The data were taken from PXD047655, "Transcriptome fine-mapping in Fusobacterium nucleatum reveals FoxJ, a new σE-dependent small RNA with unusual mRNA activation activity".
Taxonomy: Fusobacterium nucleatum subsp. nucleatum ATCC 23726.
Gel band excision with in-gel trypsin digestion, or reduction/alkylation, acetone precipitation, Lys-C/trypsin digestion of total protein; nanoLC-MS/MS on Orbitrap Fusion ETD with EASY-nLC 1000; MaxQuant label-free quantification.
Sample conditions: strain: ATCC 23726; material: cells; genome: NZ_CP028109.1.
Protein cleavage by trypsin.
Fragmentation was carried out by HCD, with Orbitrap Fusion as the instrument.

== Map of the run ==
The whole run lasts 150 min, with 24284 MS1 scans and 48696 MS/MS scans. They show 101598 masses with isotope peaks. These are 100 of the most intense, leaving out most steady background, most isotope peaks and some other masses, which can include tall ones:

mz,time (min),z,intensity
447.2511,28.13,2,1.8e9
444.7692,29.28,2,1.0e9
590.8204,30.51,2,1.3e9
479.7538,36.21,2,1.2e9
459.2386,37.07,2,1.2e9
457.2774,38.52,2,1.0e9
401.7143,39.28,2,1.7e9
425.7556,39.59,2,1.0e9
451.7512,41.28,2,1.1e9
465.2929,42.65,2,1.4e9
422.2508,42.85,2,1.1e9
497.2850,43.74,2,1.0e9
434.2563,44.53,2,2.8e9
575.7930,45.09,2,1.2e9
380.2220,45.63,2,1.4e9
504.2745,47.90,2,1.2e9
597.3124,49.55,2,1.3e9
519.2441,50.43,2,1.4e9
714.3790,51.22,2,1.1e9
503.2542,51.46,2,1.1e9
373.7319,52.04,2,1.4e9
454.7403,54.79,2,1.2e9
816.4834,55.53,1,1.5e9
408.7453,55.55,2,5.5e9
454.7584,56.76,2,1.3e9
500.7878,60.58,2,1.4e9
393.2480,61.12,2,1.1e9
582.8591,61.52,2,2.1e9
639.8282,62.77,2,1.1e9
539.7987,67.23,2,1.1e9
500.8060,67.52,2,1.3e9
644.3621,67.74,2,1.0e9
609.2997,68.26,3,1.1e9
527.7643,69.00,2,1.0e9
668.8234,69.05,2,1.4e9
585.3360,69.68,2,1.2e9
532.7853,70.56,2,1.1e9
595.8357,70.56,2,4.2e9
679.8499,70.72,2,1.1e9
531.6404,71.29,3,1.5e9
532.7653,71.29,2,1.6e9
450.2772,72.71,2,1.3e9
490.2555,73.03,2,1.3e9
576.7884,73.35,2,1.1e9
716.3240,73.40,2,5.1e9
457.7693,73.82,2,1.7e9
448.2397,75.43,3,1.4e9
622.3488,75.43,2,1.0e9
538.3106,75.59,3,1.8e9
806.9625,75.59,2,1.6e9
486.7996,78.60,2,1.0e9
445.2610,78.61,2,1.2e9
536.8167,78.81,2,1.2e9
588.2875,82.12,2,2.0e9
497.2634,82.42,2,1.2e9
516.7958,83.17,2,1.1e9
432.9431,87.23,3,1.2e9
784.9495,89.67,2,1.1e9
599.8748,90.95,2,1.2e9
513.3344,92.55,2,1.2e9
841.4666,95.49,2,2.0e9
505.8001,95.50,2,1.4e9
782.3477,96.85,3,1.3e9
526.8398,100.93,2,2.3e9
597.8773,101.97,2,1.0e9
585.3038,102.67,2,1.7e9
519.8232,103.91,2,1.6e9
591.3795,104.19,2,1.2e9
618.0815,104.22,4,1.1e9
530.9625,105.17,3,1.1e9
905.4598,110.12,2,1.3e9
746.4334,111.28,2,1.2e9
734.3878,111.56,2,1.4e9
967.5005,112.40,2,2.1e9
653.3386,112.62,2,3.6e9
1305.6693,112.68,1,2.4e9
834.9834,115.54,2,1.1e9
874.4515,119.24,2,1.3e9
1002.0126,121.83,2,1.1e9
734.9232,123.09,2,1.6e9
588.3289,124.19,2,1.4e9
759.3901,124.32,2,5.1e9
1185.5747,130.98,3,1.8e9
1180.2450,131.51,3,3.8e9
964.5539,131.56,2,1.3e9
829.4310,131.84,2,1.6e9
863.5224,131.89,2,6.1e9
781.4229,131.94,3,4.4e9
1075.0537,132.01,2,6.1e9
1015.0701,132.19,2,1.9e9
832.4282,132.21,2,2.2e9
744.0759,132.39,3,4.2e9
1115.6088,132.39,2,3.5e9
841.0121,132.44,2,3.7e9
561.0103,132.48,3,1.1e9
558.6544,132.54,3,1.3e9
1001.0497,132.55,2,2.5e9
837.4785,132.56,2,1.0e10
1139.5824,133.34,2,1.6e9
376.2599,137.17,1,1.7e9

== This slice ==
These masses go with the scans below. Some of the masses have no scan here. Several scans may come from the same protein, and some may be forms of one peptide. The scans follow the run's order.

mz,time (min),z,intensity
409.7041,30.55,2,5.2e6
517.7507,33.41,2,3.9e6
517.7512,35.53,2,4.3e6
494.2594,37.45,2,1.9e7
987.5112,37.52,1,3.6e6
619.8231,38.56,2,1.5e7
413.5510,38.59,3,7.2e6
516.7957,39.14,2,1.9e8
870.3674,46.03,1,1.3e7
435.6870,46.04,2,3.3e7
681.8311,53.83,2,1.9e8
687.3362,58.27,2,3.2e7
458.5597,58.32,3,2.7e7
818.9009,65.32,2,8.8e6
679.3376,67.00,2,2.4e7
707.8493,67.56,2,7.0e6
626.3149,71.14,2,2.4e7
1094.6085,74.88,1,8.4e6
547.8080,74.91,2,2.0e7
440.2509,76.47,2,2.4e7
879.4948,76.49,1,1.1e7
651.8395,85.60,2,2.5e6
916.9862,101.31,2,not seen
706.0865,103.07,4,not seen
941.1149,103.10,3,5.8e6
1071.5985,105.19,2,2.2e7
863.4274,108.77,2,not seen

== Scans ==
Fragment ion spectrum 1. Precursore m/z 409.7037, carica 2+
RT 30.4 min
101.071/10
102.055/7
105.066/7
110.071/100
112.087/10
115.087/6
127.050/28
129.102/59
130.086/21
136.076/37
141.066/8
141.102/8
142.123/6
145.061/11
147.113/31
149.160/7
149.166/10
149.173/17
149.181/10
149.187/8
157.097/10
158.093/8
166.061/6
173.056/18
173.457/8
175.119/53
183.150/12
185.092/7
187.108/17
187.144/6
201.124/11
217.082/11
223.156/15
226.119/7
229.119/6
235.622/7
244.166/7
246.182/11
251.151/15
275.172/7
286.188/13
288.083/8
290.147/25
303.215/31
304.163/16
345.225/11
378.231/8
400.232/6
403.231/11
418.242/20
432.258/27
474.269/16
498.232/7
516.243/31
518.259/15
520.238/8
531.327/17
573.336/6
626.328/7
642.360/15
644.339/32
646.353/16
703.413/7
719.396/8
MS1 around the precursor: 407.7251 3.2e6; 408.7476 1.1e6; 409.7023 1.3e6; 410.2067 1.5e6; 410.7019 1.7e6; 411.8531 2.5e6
Peak assignments: 147.11 is y1 +K | 275.17 is y2 +Q | 531.33 is y4 +QK | 646.35 is y5 +D | 173.06 is b2 +GD | 288.08 is b3 +D | 129.10 is y1-H2O | 130.09 is y1-NH3 | 145.06 is a2 | 101.07 is imm Q
Candidate: GDDQKQK [0.40]
Protein: Replication/maintenance protein RepL (EII28_12030, A0A3P1VKY2), if the peptide is right

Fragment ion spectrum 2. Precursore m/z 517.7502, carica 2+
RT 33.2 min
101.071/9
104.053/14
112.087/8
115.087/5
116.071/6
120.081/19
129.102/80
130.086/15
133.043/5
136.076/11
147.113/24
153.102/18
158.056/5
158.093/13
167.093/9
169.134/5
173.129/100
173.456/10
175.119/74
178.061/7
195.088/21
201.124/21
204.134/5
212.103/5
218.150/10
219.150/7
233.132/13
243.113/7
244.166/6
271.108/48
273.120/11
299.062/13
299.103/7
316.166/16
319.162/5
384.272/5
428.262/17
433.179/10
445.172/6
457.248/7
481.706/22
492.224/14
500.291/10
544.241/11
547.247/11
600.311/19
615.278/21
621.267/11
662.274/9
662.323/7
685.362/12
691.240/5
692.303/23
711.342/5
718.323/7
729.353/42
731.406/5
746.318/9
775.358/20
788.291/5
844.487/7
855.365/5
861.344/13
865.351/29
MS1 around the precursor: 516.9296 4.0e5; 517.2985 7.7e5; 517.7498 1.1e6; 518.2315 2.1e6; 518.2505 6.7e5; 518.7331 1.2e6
Peak assignments: 175.12 is y1 +R | 547.25 is y4 +ENE | 662.27 is y5 +D | 775.36 is y6 +L | 158.09 is y1-NH3 | 243.11 is b2-NH3 | 104.05 is imm M | 112.09 is imm R-NH3
Candidate: MKLDENER [0.90]
Protein: V-type ATP synthase subunit D (atpD, Q8RI80)

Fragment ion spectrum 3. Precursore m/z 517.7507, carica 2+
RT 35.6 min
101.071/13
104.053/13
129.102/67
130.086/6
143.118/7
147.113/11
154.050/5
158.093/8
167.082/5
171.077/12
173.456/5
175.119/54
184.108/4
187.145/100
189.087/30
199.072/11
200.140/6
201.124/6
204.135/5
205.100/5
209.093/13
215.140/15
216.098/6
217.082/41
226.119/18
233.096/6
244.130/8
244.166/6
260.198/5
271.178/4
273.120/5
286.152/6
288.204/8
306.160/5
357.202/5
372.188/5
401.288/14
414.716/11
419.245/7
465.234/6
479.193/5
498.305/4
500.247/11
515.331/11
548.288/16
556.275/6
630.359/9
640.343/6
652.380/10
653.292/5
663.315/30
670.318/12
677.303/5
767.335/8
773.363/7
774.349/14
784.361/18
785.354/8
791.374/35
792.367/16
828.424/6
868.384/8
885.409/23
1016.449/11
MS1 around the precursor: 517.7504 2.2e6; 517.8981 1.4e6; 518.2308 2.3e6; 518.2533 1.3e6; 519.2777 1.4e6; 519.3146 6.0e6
Peak assignments: 175.12 is y1 +R | 306.16 is y2 +M | 419.25 is y3 +L | 548.29 is y4 +E | 663.32 is y5 +D | 791.37 is y6 +Q | 244.13 is b2 +DK | 372.19 is b3 +Q | 158.09 is y1-NH3 | 773.36 is y6-H2O | 774.35 is y6-NH3 | 226.12 is b2-H2O | 101.07 is imm Q | 104.05 is imm M
Candidate: DKQDELMR [0.99]
Protein: V-type ATP synthase subunit D (atpD, Q8RI80)

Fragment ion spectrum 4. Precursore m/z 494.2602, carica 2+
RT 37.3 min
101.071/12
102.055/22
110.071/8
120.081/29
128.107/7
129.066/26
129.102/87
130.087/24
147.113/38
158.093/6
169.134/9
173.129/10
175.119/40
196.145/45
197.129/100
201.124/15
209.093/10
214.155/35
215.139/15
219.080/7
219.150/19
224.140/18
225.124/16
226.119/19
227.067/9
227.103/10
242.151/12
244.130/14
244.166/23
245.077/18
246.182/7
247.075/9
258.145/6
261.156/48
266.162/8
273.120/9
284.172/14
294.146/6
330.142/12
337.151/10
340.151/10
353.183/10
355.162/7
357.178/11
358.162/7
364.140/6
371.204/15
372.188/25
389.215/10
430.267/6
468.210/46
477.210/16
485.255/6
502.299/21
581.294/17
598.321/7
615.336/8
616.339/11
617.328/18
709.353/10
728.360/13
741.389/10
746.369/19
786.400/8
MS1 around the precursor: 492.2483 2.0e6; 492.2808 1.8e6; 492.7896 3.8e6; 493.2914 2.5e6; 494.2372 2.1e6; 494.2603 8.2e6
Peak assignments: 147.11 is y1 +K | 261.16 is y2 +N | 389.22 is y3 +Q | 502.30 is y4 +L | 617.33 is y5 +D | 746.37 is y6 +E | 242.15 is b2 +QI | 129.10 is y1-H2O | 130.09 is y1-NH3 | 244.13 is y2-NH3 | 371.20 is y3-H2O | 372.19 is y3-NH3 | 728.36 is y6-H2O | 224.14 is b2-H2O | 225.12 is b2-NH3 | 353.18 is b3-H2O | 468.21 is b4-H2O | 581.29 is b5-H2O | 709.35 is b6-H2O | 101.07 is a1 | 214.16 is a2 | 485.26 is p-H2O 2+ | 340.15 is IED-H2O internal | 357.18 is DLQ internal | 358.16 is IED internal | 102.06 is imm E
Candidate: QIEDLQNK [0.99]
Protein: Uncharacterized protein (HMPREF0397_0616, D5RBN1)

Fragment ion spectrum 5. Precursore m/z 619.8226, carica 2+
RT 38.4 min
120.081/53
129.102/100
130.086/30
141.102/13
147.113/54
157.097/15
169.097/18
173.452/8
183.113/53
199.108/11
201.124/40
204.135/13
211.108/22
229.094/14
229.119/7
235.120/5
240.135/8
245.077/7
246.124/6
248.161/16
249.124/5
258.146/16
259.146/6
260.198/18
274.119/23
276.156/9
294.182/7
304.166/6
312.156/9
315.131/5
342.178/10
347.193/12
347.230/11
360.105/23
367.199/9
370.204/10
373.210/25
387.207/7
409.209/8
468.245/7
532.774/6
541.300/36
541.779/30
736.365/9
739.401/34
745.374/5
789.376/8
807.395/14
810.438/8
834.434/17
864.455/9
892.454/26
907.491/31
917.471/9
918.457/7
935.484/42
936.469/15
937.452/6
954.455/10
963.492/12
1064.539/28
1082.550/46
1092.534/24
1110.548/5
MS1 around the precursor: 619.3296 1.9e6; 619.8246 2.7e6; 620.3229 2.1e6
Peak assignments: 147.11 is y1 +K | 276.16 is y2 +E | 347.19 is y3 +A | 367.20 is y6 2+ +RTE | 834.43 is y7 +T | 935.48 is y8 +T | 468.25 is y8 2+ | 1082.55 is y9 +F | 541.78 is y9 2+ | 157.10 is b2 +GV | 304.17 is b3 +F | 892.45 is b8 | 963.49 is b9 +A | 1092.53 is b10 +E | 130.09 is y1-NH3 | 258.15 is y2-H2O | 409.21 is y7-NH3 2+ | 917.47 is y8-H2O | 918.46 is y8-NH3 | 1064.54 is y9-H2O | 532.77 is y9-H2O 2+ | 387.21 is b4-H2O | 129.10 is a2 | 864.46 is a8 | 249.12 is FT internal | 120.08 is imm F
Candidate: GVFTTRTEAEK [0.99]
Protein: DNA-binding protein HU (hup, D5RDR6)

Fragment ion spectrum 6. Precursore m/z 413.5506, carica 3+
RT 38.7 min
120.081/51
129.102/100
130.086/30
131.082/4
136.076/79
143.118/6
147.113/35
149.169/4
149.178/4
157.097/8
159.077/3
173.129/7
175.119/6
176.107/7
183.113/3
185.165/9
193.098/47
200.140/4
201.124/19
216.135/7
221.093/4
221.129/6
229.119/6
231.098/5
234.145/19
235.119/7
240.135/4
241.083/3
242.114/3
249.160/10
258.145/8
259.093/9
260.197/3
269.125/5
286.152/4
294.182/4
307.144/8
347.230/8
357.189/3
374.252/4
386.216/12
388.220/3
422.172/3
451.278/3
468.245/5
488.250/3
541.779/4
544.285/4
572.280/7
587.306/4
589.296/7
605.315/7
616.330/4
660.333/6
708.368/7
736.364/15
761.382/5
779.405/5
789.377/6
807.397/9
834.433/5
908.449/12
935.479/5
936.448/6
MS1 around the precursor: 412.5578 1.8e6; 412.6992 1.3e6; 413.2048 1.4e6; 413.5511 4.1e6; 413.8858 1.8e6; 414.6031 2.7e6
The same neutral mass as scan 5, in a different charge state and at about the same time. The peaks in common include scan 5's b2, y1, y7, y8, y8 2+ and y9 2+.
Peak assignments: 147.11 is y1 +K | 834.43 is y7 | 935.48 is y8 +T | 468.25 is y8 2+ | 541.78 is y9 2+ +F | 157.10 is b2 +GV | 130.09 is y1-NH3 | 258.15 is y2-H2O | 286.15 is b3-H2O | 488.25 is b5-H2O | 129.10 is a2 | 120.08 is imm F
Candidate: GVFTTRTEAEK [0.90]
Protein: DNA-binding protein HU (hup, D5RDR6)

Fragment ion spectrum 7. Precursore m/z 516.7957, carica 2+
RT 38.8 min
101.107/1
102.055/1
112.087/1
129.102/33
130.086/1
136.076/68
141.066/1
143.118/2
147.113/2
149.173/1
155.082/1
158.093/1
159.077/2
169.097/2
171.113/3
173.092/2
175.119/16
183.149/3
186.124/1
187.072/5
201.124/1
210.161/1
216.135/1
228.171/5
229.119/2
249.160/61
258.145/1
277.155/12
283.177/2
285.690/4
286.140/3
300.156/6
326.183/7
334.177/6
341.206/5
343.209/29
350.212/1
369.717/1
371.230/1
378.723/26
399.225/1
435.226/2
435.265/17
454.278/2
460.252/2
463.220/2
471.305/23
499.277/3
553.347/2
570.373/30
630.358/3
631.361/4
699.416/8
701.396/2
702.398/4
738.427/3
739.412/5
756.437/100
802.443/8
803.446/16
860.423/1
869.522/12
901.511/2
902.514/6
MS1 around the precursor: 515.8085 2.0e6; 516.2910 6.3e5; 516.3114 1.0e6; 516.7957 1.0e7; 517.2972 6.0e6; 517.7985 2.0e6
Peak assignments: 175.12 is y1 +R | 343.21 is y3 +PA | 471.31 is y4 +K | 570.37 is y5 +V | 285.69 is y5 2+ | 699.42 is y6 +E | 350.21 is y6 2+ | 756.44 is y7 +G | 378.72 is y7 2+ | 869.52 is y8 +L | 435.27 is y8 2+ | 277.16 is b2 +YL | 334.18 is b3 +G | 463.22 is b4 +E | 158.09 is y1-NH3 | 326.18 is y3-NH3 | 454.28 is y4-NH3 | 553.35 is y5-NH3 | 341.21 is y6-H2O 2+ | 738.43 is y7-H2O | 739.41 is y7-NH3 | 369.72 is y7-H2O 2+ | 249.16 is a2 | 435.23 is a4 | 143.12 is LG-CO internal | 159.08 is GE-CO internal | 169.10 is PA internal | 171.11 is LG internal | 187.07 is GE internal | 201.12 is EV-CO internal | 228.17 is VK internal | 229.12 is EV internal | 286.14 is GEV internal | 300.16 is LGE internal | 399.23 is LGEV internal | 101.11 is imm K | 102.06 is imm E | 112.09 is imm R-NH3 | 136.08 is imm Y
Candidate: YLGEVKPAR [0.99]
Protein: Putative endoribonuclease L-PSP (HMPREF0397_1224, D5RDD9)

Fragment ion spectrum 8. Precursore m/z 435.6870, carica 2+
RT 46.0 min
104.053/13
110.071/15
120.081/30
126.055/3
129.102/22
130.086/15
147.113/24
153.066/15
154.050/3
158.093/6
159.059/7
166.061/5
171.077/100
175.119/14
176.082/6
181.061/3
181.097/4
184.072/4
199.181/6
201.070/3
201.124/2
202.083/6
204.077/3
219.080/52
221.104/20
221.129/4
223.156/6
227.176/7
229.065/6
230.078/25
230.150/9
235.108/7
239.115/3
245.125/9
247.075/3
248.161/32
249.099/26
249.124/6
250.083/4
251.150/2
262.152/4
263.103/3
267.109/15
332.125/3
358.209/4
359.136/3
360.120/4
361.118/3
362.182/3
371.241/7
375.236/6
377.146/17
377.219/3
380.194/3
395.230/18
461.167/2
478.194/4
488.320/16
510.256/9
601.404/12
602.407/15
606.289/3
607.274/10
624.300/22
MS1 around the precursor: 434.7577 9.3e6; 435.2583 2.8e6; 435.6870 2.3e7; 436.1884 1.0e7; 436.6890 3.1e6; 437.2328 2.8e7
Peak assignments: 147.11 is y1 +K | 248.16 is y2 +T | 395.23 is y3 +F | 510.26 is y4 +D | 624.30 is y5 +N | 247.08 is b2 +DM | 361.12 is b3 +N | 129.10 is y1-H2O | 130.09 is y1-NH3 | 230.15 is y2-H2O | 377.22 is y3-H2O | 606.29 is y5-H2O | 607.27 is y5-NH3 | 229.07 is b2-H2O | 219.08 is a2 | 377.15 is NDF internal | 478.19 is NDFT internal | 104.05 is imm M | 120.08 is imm F
Candidate: DMNDFTK [0.99]
Protein: Putative endoribonuclease L-PSP (HMPREF0397_1224, D5RDD9)
Further peaks fit a co-eluting peptide: EHILLSR (2+), giving 175.12 is y1 | 262.15 is y2 | 267.11 is b2 | 375.24 is y3 | 380.19 is b3 | 488.32 is y4 | 601.40 is y5

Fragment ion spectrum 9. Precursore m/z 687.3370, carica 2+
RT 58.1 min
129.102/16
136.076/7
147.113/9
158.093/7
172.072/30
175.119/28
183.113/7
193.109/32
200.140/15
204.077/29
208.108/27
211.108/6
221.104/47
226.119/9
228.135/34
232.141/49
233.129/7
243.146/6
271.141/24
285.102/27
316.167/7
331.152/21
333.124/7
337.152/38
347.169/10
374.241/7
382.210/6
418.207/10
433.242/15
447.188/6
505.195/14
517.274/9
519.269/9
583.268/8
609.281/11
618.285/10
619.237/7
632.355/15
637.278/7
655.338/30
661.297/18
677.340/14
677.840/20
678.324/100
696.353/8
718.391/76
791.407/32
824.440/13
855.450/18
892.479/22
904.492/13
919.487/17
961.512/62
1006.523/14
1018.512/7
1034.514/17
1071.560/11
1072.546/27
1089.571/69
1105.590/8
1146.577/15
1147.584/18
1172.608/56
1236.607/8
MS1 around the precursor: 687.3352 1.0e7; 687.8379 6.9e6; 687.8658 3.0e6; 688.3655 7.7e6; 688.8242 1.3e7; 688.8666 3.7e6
Peak assignments: 175.12 is y1 +R | 232.14 is y2 +G | 418.21 is y4 +GE | 678.32 is y6 +PY | 791.41 is y7 +L | 904.49 is y8 +L | 961.51 is y9 +G | 1089.57 is y10 +Q | 1236.61 is y11 +M[Oxidation] | 285.10 is b2 +HM[Oxidation] | 583.27 is b5 +QGL | 696.35 is b6 +L | 158.09 is y1-NH3 | 661.30 is y6-NH3 | 331.15 is y6-NH3 2+ | 1071.56 is y10-H2O | 1072.55 is y10-NH3 | 1172.61 is y11-CH4SO | 221.10 is b2-CH4SO | 519.27 is b5-CH4SO | 632.36 is b6-CH4SO | 655.34 is p-CH4SO 2+ | 333.12 is M[Oxidation]QG internal | 447.19 is PYGE internal | 136.08 is imm Y
Candidate: HM[Oxidation]QGLLPYGEGR [0.99]
Protein: Large ribosomal subunit protein bL35 (rpmI, Q8RGH1)
Further peaks fit a co-eluting peptide: QPQYHPFAVER (2+), giving 226.12 is b2 | 718.39 is y6 | 855.45 is y7 | 1018.51 is y8 | 1146.58 is y9

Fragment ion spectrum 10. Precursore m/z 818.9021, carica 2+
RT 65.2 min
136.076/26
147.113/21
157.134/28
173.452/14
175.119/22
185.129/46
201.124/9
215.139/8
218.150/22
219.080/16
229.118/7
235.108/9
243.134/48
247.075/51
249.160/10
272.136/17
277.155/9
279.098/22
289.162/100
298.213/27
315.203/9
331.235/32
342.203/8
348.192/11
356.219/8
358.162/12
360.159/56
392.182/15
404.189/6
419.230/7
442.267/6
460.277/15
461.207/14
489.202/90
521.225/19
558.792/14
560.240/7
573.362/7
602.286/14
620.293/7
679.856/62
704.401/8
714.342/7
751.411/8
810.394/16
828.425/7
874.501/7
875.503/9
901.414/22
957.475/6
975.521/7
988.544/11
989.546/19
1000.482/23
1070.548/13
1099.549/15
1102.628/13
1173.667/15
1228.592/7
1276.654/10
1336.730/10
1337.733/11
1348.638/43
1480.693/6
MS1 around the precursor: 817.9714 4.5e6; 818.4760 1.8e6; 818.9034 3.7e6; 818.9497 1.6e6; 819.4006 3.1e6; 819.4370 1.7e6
Peak assignments: 175.12 is y1 +R | 289.16 is y2 +N | 404.19 is y3 +D | 558.79 is y9 2+ | 679.86 is y11 2+ +LE | 279.10 is b2 +YD | 392.18 is b3 +L | 521.23 is b4 +E | 620.29 is b5 +V | 1348.64 is b11 | 272.14 is y2-NH3 | 901.41 is y7-NH3 | 1000.48 is y8-NH3 | 1099.55 is y9-NH3 | 1228.59 is y10-NH3 | 602.29 is b5-H2O | 810.39 is p-NH3 2+ | 342.20 is LEV internal | 358.16 is DLE internal | 136.08 is imm Y
Candidate: YDLEVVTQERDNR [0.99]
Protein: Uncharacterized protein (HMPREF0397_0616, D5RBN1)

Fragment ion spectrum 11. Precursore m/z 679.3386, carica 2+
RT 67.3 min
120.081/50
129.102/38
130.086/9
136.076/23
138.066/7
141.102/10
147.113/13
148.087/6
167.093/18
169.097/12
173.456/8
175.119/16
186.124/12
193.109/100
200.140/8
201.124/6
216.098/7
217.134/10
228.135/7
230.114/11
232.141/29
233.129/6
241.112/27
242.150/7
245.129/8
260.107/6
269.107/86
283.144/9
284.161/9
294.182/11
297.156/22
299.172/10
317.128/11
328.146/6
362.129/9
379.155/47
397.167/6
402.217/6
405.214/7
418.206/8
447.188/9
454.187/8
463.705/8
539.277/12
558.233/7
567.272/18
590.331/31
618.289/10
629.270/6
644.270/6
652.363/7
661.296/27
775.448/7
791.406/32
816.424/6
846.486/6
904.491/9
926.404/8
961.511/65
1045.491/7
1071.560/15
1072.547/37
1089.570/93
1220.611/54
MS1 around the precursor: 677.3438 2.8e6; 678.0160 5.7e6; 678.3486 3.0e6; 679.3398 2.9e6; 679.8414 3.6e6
Relative to scan 9, this peptide measures about 16.00 Da lighter. The peaks in common include that scan's y1, y2, y4, y7, y8, y9 and y10. Moved by the same mass: scan 9's b2 to 269.11, b5 to 567.27, y11 to 1220.61.
Peak assignments: 175.12 is y1 +R | 232.14 is y2 +G | 418.21 is y4 +GE | 791.41 is y7 +LPY | 904.49 is y8 +L | 961.51 is y9 +G | 1089.57 is y10 +Q | 1220.61 is y11 +M | 269.11 is b2 +HM | 397.17 is b3 +Q | 454.19 is b4 +G | 567.27 is b5 +L | 661.30 is y6-NH3 | 1071.56 is y10-H2O | 1072.55 is y10-NH3 | 379.16 is b3-H2O | 241.11 is a2 | 539.28 is a5 | 260.11 is MQ internal | 299.17 is QGL internal | 317.13 is MQG internal | 447.19 is PYGE internal | 136.08 is imm Y
Candidate: HMQGLLPYGEGR [0.99]
Protein: Large ribosomal subunit protein bL35 (rpmI, Q8RGH1)

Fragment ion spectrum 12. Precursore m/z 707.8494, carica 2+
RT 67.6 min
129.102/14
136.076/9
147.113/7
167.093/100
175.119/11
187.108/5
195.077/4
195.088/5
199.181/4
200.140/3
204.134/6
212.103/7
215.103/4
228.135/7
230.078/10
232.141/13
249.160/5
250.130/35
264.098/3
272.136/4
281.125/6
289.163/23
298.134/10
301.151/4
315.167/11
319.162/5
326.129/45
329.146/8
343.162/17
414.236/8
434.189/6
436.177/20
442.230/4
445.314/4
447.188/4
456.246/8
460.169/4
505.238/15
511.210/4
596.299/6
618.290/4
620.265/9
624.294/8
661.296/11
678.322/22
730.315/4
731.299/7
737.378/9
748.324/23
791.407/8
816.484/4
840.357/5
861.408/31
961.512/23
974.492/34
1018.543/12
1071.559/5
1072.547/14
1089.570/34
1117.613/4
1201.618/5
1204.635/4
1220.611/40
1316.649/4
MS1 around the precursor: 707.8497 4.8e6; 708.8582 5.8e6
Compared with scan 11, this peptide measures about 57.02 Da heavier. Shared peaks include scan 11's y1, y2, y7, y9, y10 and y11. Shifted by that mass: scan 11's b2 to 326.13, b4 to 511.21, b5 to 624.29.
Peak assignments: 175.12 is y1 +R | 232.14 is y2 +G | 678.32 is y6 | 791.41 is y7 +L | 961.51 is y9 +GL | 1089.57 is y10 +Q | 1220.61 is y11 +M | 326.13 is b2 +H[Carbamidomethyl]M | 511.21 is b4 +QG | 624.29 is b5 +L | 737.38 is b6 +L | 661.30 is y6-NH3 | 1071.56 is y10-H2O | 1072.55 is y10-NH3 | 436.18 is b3-H2O | 167.09 is a1 | 298.13 is a2 | 596.30 is a5 | 447.19 is PYGE internal | 136.08 is imm Y
Candidate: H[Carbamidomethyl]MQGLLPYGEGR [0.85]
Protein: Large ribosomal subunit protein bL35 (rpmI, Q8RGH1)

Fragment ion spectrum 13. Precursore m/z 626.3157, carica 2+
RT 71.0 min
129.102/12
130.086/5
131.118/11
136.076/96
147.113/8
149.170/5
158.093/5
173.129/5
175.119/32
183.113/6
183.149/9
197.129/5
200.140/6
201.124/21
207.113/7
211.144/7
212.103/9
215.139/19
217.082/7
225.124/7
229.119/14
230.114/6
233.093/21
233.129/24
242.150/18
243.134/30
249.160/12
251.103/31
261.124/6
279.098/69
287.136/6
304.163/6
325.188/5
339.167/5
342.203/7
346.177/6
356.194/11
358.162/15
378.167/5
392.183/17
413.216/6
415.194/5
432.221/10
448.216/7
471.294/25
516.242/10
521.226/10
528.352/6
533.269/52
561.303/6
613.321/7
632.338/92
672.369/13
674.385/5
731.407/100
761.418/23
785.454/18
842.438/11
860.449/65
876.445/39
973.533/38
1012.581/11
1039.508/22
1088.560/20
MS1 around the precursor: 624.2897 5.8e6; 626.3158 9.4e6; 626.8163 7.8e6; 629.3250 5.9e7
Against scan 10, this peptide measures about 385.17 Da lighter. Shared peaks include scan 10's b2, b3, b4 and y1.
Peak assignments: 175.12 is y1 +R | 304.16 is y2 +E | 432.22 is y3 +Q | 533.27 is y4 +T | 632.34 is y5 +V | 731.41 is y6 +V | 860.45 is y7 +E | 973.53 is y8 +L | 1088.56 is y9 +D | 279.10 is b2 +YD | 392.18 is b3 +L | 521.23 is b4 +E | 158.09 is y1-NH3 | 287.14 is y2-NH3 | 415.19 is y3-NH3 | 516.24 is y4-NH3 | 842.44 is y7-H2O | 251.10 is a2 | 173.13 is VT-CO internal | 183.11 is VT-H2O internal | 201.12 is VT internal | 212.10 is TQ-H2O internal | 215.14 is LE-CO internal | 225.12 is LE-H2O internal | 229.12 is DL internal | 230.11 is TQ internal | 243.13 is LE internal | 342.20 is LEV internal | 358.16 is DLE internal | 136.08 is imm Y
Candidate: YDLEVVTQER [0.70]; YDIEVVTQER [0.25]
I/L variants: identical fragment masses.
Protein: Uncharacterized protein (HMPREF0397_0616, D5RBN1)

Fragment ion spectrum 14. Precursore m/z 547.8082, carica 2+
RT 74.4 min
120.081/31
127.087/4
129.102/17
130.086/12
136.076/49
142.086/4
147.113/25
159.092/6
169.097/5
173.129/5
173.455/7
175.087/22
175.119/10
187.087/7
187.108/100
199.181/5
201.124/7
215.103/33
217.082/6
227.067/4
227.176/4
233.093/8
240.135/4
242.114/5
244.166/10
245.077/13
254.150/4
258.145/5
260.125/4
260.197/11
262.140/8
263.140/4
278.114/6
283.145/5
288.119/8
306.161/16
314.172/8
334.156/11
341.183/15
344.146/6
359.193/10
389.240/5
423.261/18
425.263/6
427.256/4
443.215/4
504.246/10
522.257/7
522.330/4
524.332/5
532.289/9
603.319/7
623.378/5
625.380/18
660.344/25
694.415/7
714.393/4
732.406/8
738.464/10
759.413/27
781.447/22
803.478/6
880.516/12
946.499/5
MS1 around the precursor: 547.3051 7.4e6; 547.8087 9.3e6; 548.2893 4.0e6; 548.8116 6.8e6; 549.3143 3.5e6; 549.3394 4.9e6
Peak assignments: 147.11 is y1 +K | 260.20 is y2 +I | 423.26 is y3 +Y | 522.33 is y4 +V | 623.38 is y5 +T | 694.42 is y6 +A | 781.45 is y7 +S | 880.52 is y8 +V | 215.10 is b2 +DV | 314.17 is b3 +V | 129.10 is y1-H2O | 130.09 is y1-NH3 | 187.11 is a2 | 173.13 is TV-CO internal | 201.12 is TV internal | 240.14 is VSA-H2O internal | 242.11 is SAT-H2O internal | 258.15 is VSA internal | 260.13 is SAT internal | 263.14 is VY internal | 359.19 is VSAT internal | 136.08 is imm Y
Candidate: DVVSATVYIK [0.99]
Protein: Putative endoribonuclease L-PSP (HMPREF0397_1224, D5RDD9)
Further peaks fit a co-eluting peptide: EDILTVHLR (2+), giving 175.12 is y1 | 245.08 is b2 | 425.26 is y3 | 524.33 is y4 | 625.38 is y5 | 738.46 is y6

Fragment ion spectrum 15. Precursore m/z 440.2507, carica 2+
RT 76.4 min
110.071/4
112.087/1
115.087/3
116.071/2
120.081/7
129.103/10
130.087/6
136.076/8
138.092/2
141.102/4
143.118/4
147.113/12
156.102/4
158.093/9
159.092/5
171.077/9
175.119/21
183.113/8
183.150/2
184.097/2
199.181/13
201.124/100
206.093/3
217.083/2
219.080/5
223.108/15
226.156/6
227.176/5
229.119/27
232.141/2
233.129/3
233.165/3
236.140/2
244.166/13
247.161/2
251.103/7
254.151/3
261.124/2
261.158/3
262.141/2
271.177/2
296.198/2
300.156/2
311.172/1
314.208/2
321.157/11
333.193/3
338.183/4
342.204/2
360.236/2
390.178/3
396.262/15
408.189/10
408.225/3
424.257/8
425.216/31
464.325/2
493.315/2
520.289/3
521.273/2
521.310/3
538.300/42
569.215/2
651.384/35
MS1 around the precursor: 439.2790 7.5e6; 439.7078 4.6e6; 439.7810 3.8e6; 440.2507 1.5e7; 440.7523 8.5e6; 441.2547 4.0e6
Peak assignments: 175.12 is y1 +R | 338.18 is y2 +Y | 425.22 is y3 +S | 538.30 is y4 +I | 651.38 is y5 +L | 229.12 is b2 +DL | 342.20 is b3 +L | 158.09 is y1-NH3 | 321.16 is y2-NH3 | 408.19 is y3-NH3 | 520.29 is y4-H2O | 521.27 is y4-NH3 | 201.12 is a2 | 314.21 is a3 | 199.18 is LL-CO internal | 223.11 is SY-CO internal | 227.18 is LL internal | 251.10 is SY internal | 112.09 is imm R-NH3 | 136.08 is imm Y
Candidate: DLLISYR [0.99]
Protein: Uncharacterized protein (HMPREF0397_0616, D5RBN1)

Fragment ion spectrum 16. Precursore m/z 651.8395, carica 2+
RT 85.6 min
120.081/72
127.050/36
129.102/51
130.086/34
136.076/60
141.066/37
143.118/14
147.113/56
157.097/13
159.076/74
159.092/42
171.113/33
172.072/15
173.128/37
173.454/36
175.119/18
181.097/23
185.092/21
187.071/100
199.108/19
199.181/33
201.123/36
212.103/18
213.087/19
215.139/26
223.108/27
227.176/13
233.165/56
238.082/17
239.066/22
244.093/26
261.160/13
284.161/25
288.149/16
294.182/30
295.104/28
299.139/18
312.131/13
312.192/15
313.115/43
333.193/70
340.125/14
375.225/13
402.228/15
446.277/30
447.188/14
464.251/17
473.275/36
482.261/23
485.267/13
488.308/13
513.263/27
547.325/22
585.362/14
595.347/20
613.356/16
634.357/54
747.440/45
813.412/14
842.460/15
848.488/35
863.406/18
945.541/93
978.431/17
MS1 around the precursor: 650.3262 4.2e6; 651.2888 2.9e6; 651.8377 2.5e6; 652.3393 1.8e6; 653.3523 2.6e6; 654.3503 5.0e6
Peak assignments: 147.11 is y1 +K | 333.19 is y2 +W | 446.28 is y3 +L | 547.33 is y4 +T | 634.36 is y5 +S | 747.44 is y6 +L | 848.49 is y7 +T | 945.54 is y8 +P | 473.28 is y8 2+ | 187.07 is b2 +GE | 244.09 is b3 +G | 129.10 is y1-H2O | 130.09 is y1-NH3 | 340.13 is b4-H2O | 159.08 is a2 | 294.18 is PTL-H2O internal | 312.19 is PTL internal | 613.36 is PTLSTL internal | 159.09 is imm W
Candidate: GEGNPTLSTLWK [0.99]
Protein: DNA-binding helix-turn-helix protein (HMPREF0397_0580, D5RBJ5)

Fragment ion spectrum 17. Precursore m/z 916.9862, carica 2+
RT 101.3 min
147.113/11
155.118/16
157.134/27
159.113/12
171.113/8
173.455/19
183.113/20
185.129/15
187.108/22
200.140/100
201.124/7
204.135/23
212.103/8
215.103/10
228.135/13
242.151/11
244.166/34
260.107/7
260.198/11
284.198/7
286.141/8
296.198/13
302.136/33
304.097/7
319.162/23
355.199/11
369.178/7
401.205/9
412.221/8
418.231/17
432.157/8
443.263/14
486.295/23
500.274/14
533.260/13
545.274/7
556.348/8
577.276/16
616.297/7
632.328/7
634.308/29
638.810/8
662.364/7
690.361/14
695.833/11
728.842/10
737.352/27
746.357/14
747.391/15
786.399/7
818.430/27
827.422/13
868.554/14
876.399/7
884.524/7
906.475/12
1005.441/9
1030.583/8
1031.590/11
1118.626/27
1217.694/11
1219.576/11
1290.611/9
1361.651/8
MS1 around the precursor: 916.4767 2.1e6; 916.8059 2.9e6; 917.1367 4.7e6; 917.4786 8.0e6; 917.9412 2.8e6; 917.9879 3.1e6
Peak assignments: 147.11 is y1 +K | 244.17 is y2 +P | 443.26 is y4 +AQ | 556.35 is y5 +I | 884.52 is y8 +NTL | 1031.59 is y9 +F | 1118.63 is y10 +S | 1217.69 is y11 +V | 185.13 is b2 +IA | 355.20 is y3-NH3 | 157.13 is a2
Candidate: IAN[Deamidated]GMQVSFNTLIAQPK [0.85]
Protein: DNA-binding helix-turn-helix protein (HMPREF0397_0580, D5RBJ5)

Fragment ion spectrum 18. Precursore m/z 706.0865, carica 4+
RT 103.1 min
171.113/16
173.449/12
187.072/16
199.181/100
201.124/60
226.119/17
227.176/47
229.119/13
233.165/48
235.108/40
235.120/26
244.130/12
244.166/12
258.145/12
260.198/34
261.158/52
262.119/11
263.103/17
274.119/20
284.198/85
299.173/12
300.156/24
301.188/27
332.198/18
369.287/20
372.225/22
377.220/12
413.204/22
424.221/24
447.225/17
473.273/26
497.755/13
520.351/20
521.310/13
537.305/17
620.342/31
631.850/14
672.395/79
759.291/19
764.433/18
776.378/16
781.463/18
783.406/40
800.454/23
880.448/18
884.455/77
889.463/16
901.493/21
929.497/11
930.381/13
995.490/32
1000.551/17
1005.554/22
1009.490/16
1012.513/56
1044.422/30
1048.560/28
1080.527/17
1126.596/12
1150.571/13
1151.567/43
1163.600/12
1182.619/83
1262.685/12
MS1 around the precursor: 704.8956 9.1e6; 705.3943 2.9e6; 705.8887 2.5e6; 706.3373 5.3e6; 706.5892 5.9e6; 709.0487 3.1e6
Peak assignments: 261.16 is y2 +NK | 424.22 is y3 +Y | 537.31 is y4 +L | 764.43 is y6 +NI | 901.49 is y7 +H | 1048.56 is y8 +F | 1262.69 is y10 +TI | 631.85 is y10 2+ | 889.46 is y15 2+ | 187.07 is b2 +AD | 930.38 is b8 | 1044.42 is b9 +N | 244.13 is y2-NH3 | 258.15 is a3 | 759.29 is PHSYC[Carbamidomethyl]N internal
Candidate: ADVPHSYC[Carbamidomethyl]NLDEGTTIFHNILYNK [0.90]
Protein: DNA-binding helix-turn-helix protein (HMPREF0397_0580, D5RBJ5)

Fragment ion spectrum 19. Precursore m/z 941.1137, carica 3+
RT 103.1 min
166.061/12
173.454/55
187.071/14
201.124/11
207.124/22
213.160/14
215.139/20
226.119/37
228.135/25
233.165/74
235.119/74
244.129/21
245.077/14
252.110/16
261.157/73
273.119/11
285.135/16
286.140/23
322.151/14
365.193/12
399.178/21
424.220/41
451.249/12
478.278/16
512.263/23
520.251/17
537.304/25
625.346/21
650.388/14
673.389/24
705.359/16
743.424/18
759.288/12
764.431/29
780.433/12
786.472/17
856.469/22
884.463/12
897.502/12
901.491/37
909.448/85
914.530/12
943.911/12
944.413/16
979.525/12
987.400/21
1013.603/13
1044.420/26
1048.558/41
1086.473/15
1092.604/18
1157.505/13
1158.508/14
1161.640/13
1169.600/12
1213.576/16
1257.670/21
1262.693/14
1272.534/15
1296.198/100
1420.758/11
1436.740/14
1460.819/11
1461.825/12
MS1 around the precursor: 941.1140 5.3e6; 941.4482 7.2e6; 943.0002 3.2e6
The same neutral mass as scan 18, at another charge and at about the same time. The peaks in common include scan 18's b9, y2, y3, y4, y6, y7, y8 and y10.
Peak assignments: 261.16 is y2 +NK | 424.22 is y3 +Y | 537.30 is y4 +L | 650.39 is y5 +I | 764.43 is y6 +N | 901.49 is y7 +H | 451.25 is y7 2+ | 1048.56 is y8 +F | 1161.64 is y9 +I | 1262.69 is y10 +T | 1420.76 is y12 +GT | 187.07 is b2 +AD | 286.14 is b3 +V | 520.25 is b5 +PH | 1044.42 is b9 | 1157.51 is b10 +L | 1272.53 is b11 +D | 1086.47 is b19 2+ | 244.13 is y2-NH3 | 884.46 is y7-NH3 | 322.15 is PHS internal | 365.19 is HNI internal | 399.18 is FHN internal | 478.28 is HNIL internal | 512.26 is IFHN internal | 759.29 is PHSYC[Carbamidomethyl]N internal | 1158.51 is b10 M+1
Candidate: ADVPHSYC[Carbamidomethyl]NLDEGTTIFHNILYNK [0.99]
Protein: DNA-binding helix-turn-helix protein (HMPREF0397_0580, D5RBJ5)

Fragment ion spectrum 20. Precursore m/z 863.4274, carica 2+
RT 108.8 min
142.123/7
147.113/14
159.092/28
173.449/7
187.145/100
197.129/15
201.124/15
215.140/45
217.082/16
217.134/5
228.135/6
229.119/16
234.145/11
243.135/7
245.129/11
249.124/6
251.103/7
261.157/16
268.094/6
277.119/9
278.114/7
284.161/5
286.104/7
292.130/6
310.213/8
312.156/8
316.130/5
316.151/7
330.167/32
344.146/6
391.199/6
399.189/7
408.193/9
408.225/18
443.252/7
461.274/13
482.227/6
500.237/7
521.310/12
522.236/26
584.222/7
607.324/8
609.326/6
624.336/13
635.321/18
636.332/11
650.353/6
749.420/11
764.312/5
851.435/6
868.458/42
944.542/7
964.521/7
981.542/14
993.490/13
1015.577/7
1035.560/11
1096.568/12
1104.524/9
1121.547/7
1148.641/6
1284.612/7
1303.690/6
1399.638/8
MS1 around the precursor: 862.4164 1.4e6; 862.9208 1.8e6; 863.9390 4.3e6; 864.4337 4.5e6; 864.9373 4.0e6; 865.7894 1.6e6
Peak assignments: 147.11 is y1 +K | 964.52 is y8 | 1035.56 is y9 +A | 1148.64 is y10 +I | 316.15 is y3-NH3 | 159.09 is imm W
Candidate: FDWEIATFINRGEK [0.90]
Protein: Uncharacterized protein (HMPREF0397_0616, D5RBN1)
Further peaks fit a co-eluting peptide: TLDTSIDLPFYNISK (2+), giving 215.14 is b2 | 234.15 is y2 | 330.17 is b3 | 461.27 is y4 | 624.34 is y5 | 868.46 is y7 | 981.54 is y8 | 1096.57 is y9

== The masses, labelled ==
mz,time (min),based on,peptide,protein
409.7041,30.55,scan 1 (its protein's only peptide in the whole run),GDDQKQK (only a guess),"Replication/maintenance protein RepL (A0A3P1VKY2), if the peptide is right (rests on one peptide)"
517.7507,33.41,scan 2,MKLDENER,atpD
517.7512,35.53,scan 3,DKQDELMR,atpD
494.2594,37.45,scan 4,QIEDLQNK,Uncharacterized protein (D5RBN1)
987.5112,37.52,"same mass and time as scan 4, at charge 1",QIEDLQNK,Uncharacterized protein (D5RBN1)
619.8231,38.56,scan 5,GVFTTRTEAEK,hup
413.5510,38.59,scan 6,GVFTTRTEAEK,hup
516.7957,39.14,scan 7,YLGEVKPAR,Putative endoribonuclease L-PSP (D5RDD9)
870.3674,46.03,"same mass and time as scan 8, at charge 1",DMNDFTK,Putative endoribonuclease L-PSP (D5RDD9)
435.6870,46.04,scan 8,DMNDFTK,Putative endoribonuclease L-PSP (D5RDD9)
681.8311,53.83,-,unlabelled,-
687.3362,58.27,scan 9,HM[Oxidation]QGLLPYGEGR,rpmI
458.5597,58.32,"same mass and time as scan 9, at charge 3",HM[Oxidation]QGLLPYGEGR,rpmI
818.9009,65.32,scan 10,YDLEVVTQERDNR,Uncharacterized protein (D5RBN1)
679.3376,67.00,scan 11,HMQGLLPYGEGR,rpmI
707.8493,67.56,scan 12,H[Carbamidomethyl]MQGLLPYGEGR,rpmI
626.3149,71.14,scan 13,YDLEVVTQER (I or L uncertain),Uncharacterized protein (D5RBN1)
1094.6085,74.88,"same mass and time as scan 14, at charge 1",DVVSATVYIK,Putative endoribonuclease L-PSP (D5RDD9)
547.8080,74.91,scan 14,DVVSATVYIK,Putative endoribonuclease L-PSP (D5RDD9)
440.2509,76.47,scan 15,DLLISYR,Uncharacterized protein (D5RBN1)
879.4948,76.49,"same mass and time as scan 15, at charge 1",DLLISYR,Uncharacterized protein (D5RBN1)
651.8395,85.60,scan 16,GEGNPTLSTLWK,DNA-binding helix-turn-helix protein (D5RBJ5)
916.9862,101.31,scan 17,IAN[Deamidated]GMQVSFNTLIAQPK,DNA-binding helix-turn-helix protein (D5RBJ5)
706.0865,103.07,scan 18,ADVPHSYC[Carbamidomethyl]NLDEGTTIFHNILYNK,DNA-binding helix-turn-helix protein (D5RBJ5)
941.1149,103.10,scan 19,ADVPHSYC[Carbamidomethyl]NLDEGTTIFHNILYNK,DNA-binding helix-turn-helix protein (D5RBJ5)
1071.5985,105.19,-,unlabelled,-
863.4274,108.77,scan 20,FDWEIATFINRGEK,Uncharacterized protein (D5RBN1)

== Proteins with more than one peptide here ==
- Scans 2 and 3: 2 peptides of V-type ATP synthase subunit D (atpD, Q8RI80). These scans cover residues 32-39 and 187-194 of its 211 residues.
- Scans 4, 10, 13, 15 and 20: 5 peptides of Uncharacterized protein (HMPREF0397_0616, D5RBN1). These scans cover residues 18-25, 38-50, 75-81 and 152-165 of its 225 residues.
- Scans 7, 8 and 14: 3 peptides of Putative endoribonuclease L-PSP (HMPREF0397_1224, D5RDD9). These scans cover residues 74-90 and 98-106 of its 128 residues.
- Scans 16, 17, 18 and 19: 3 peptides of DNA-binding helix-turn-helix protein (HMPREF0397_0580, D5RBJ5). These scans cover residues 70-98 and 186-209 of its 209 residues.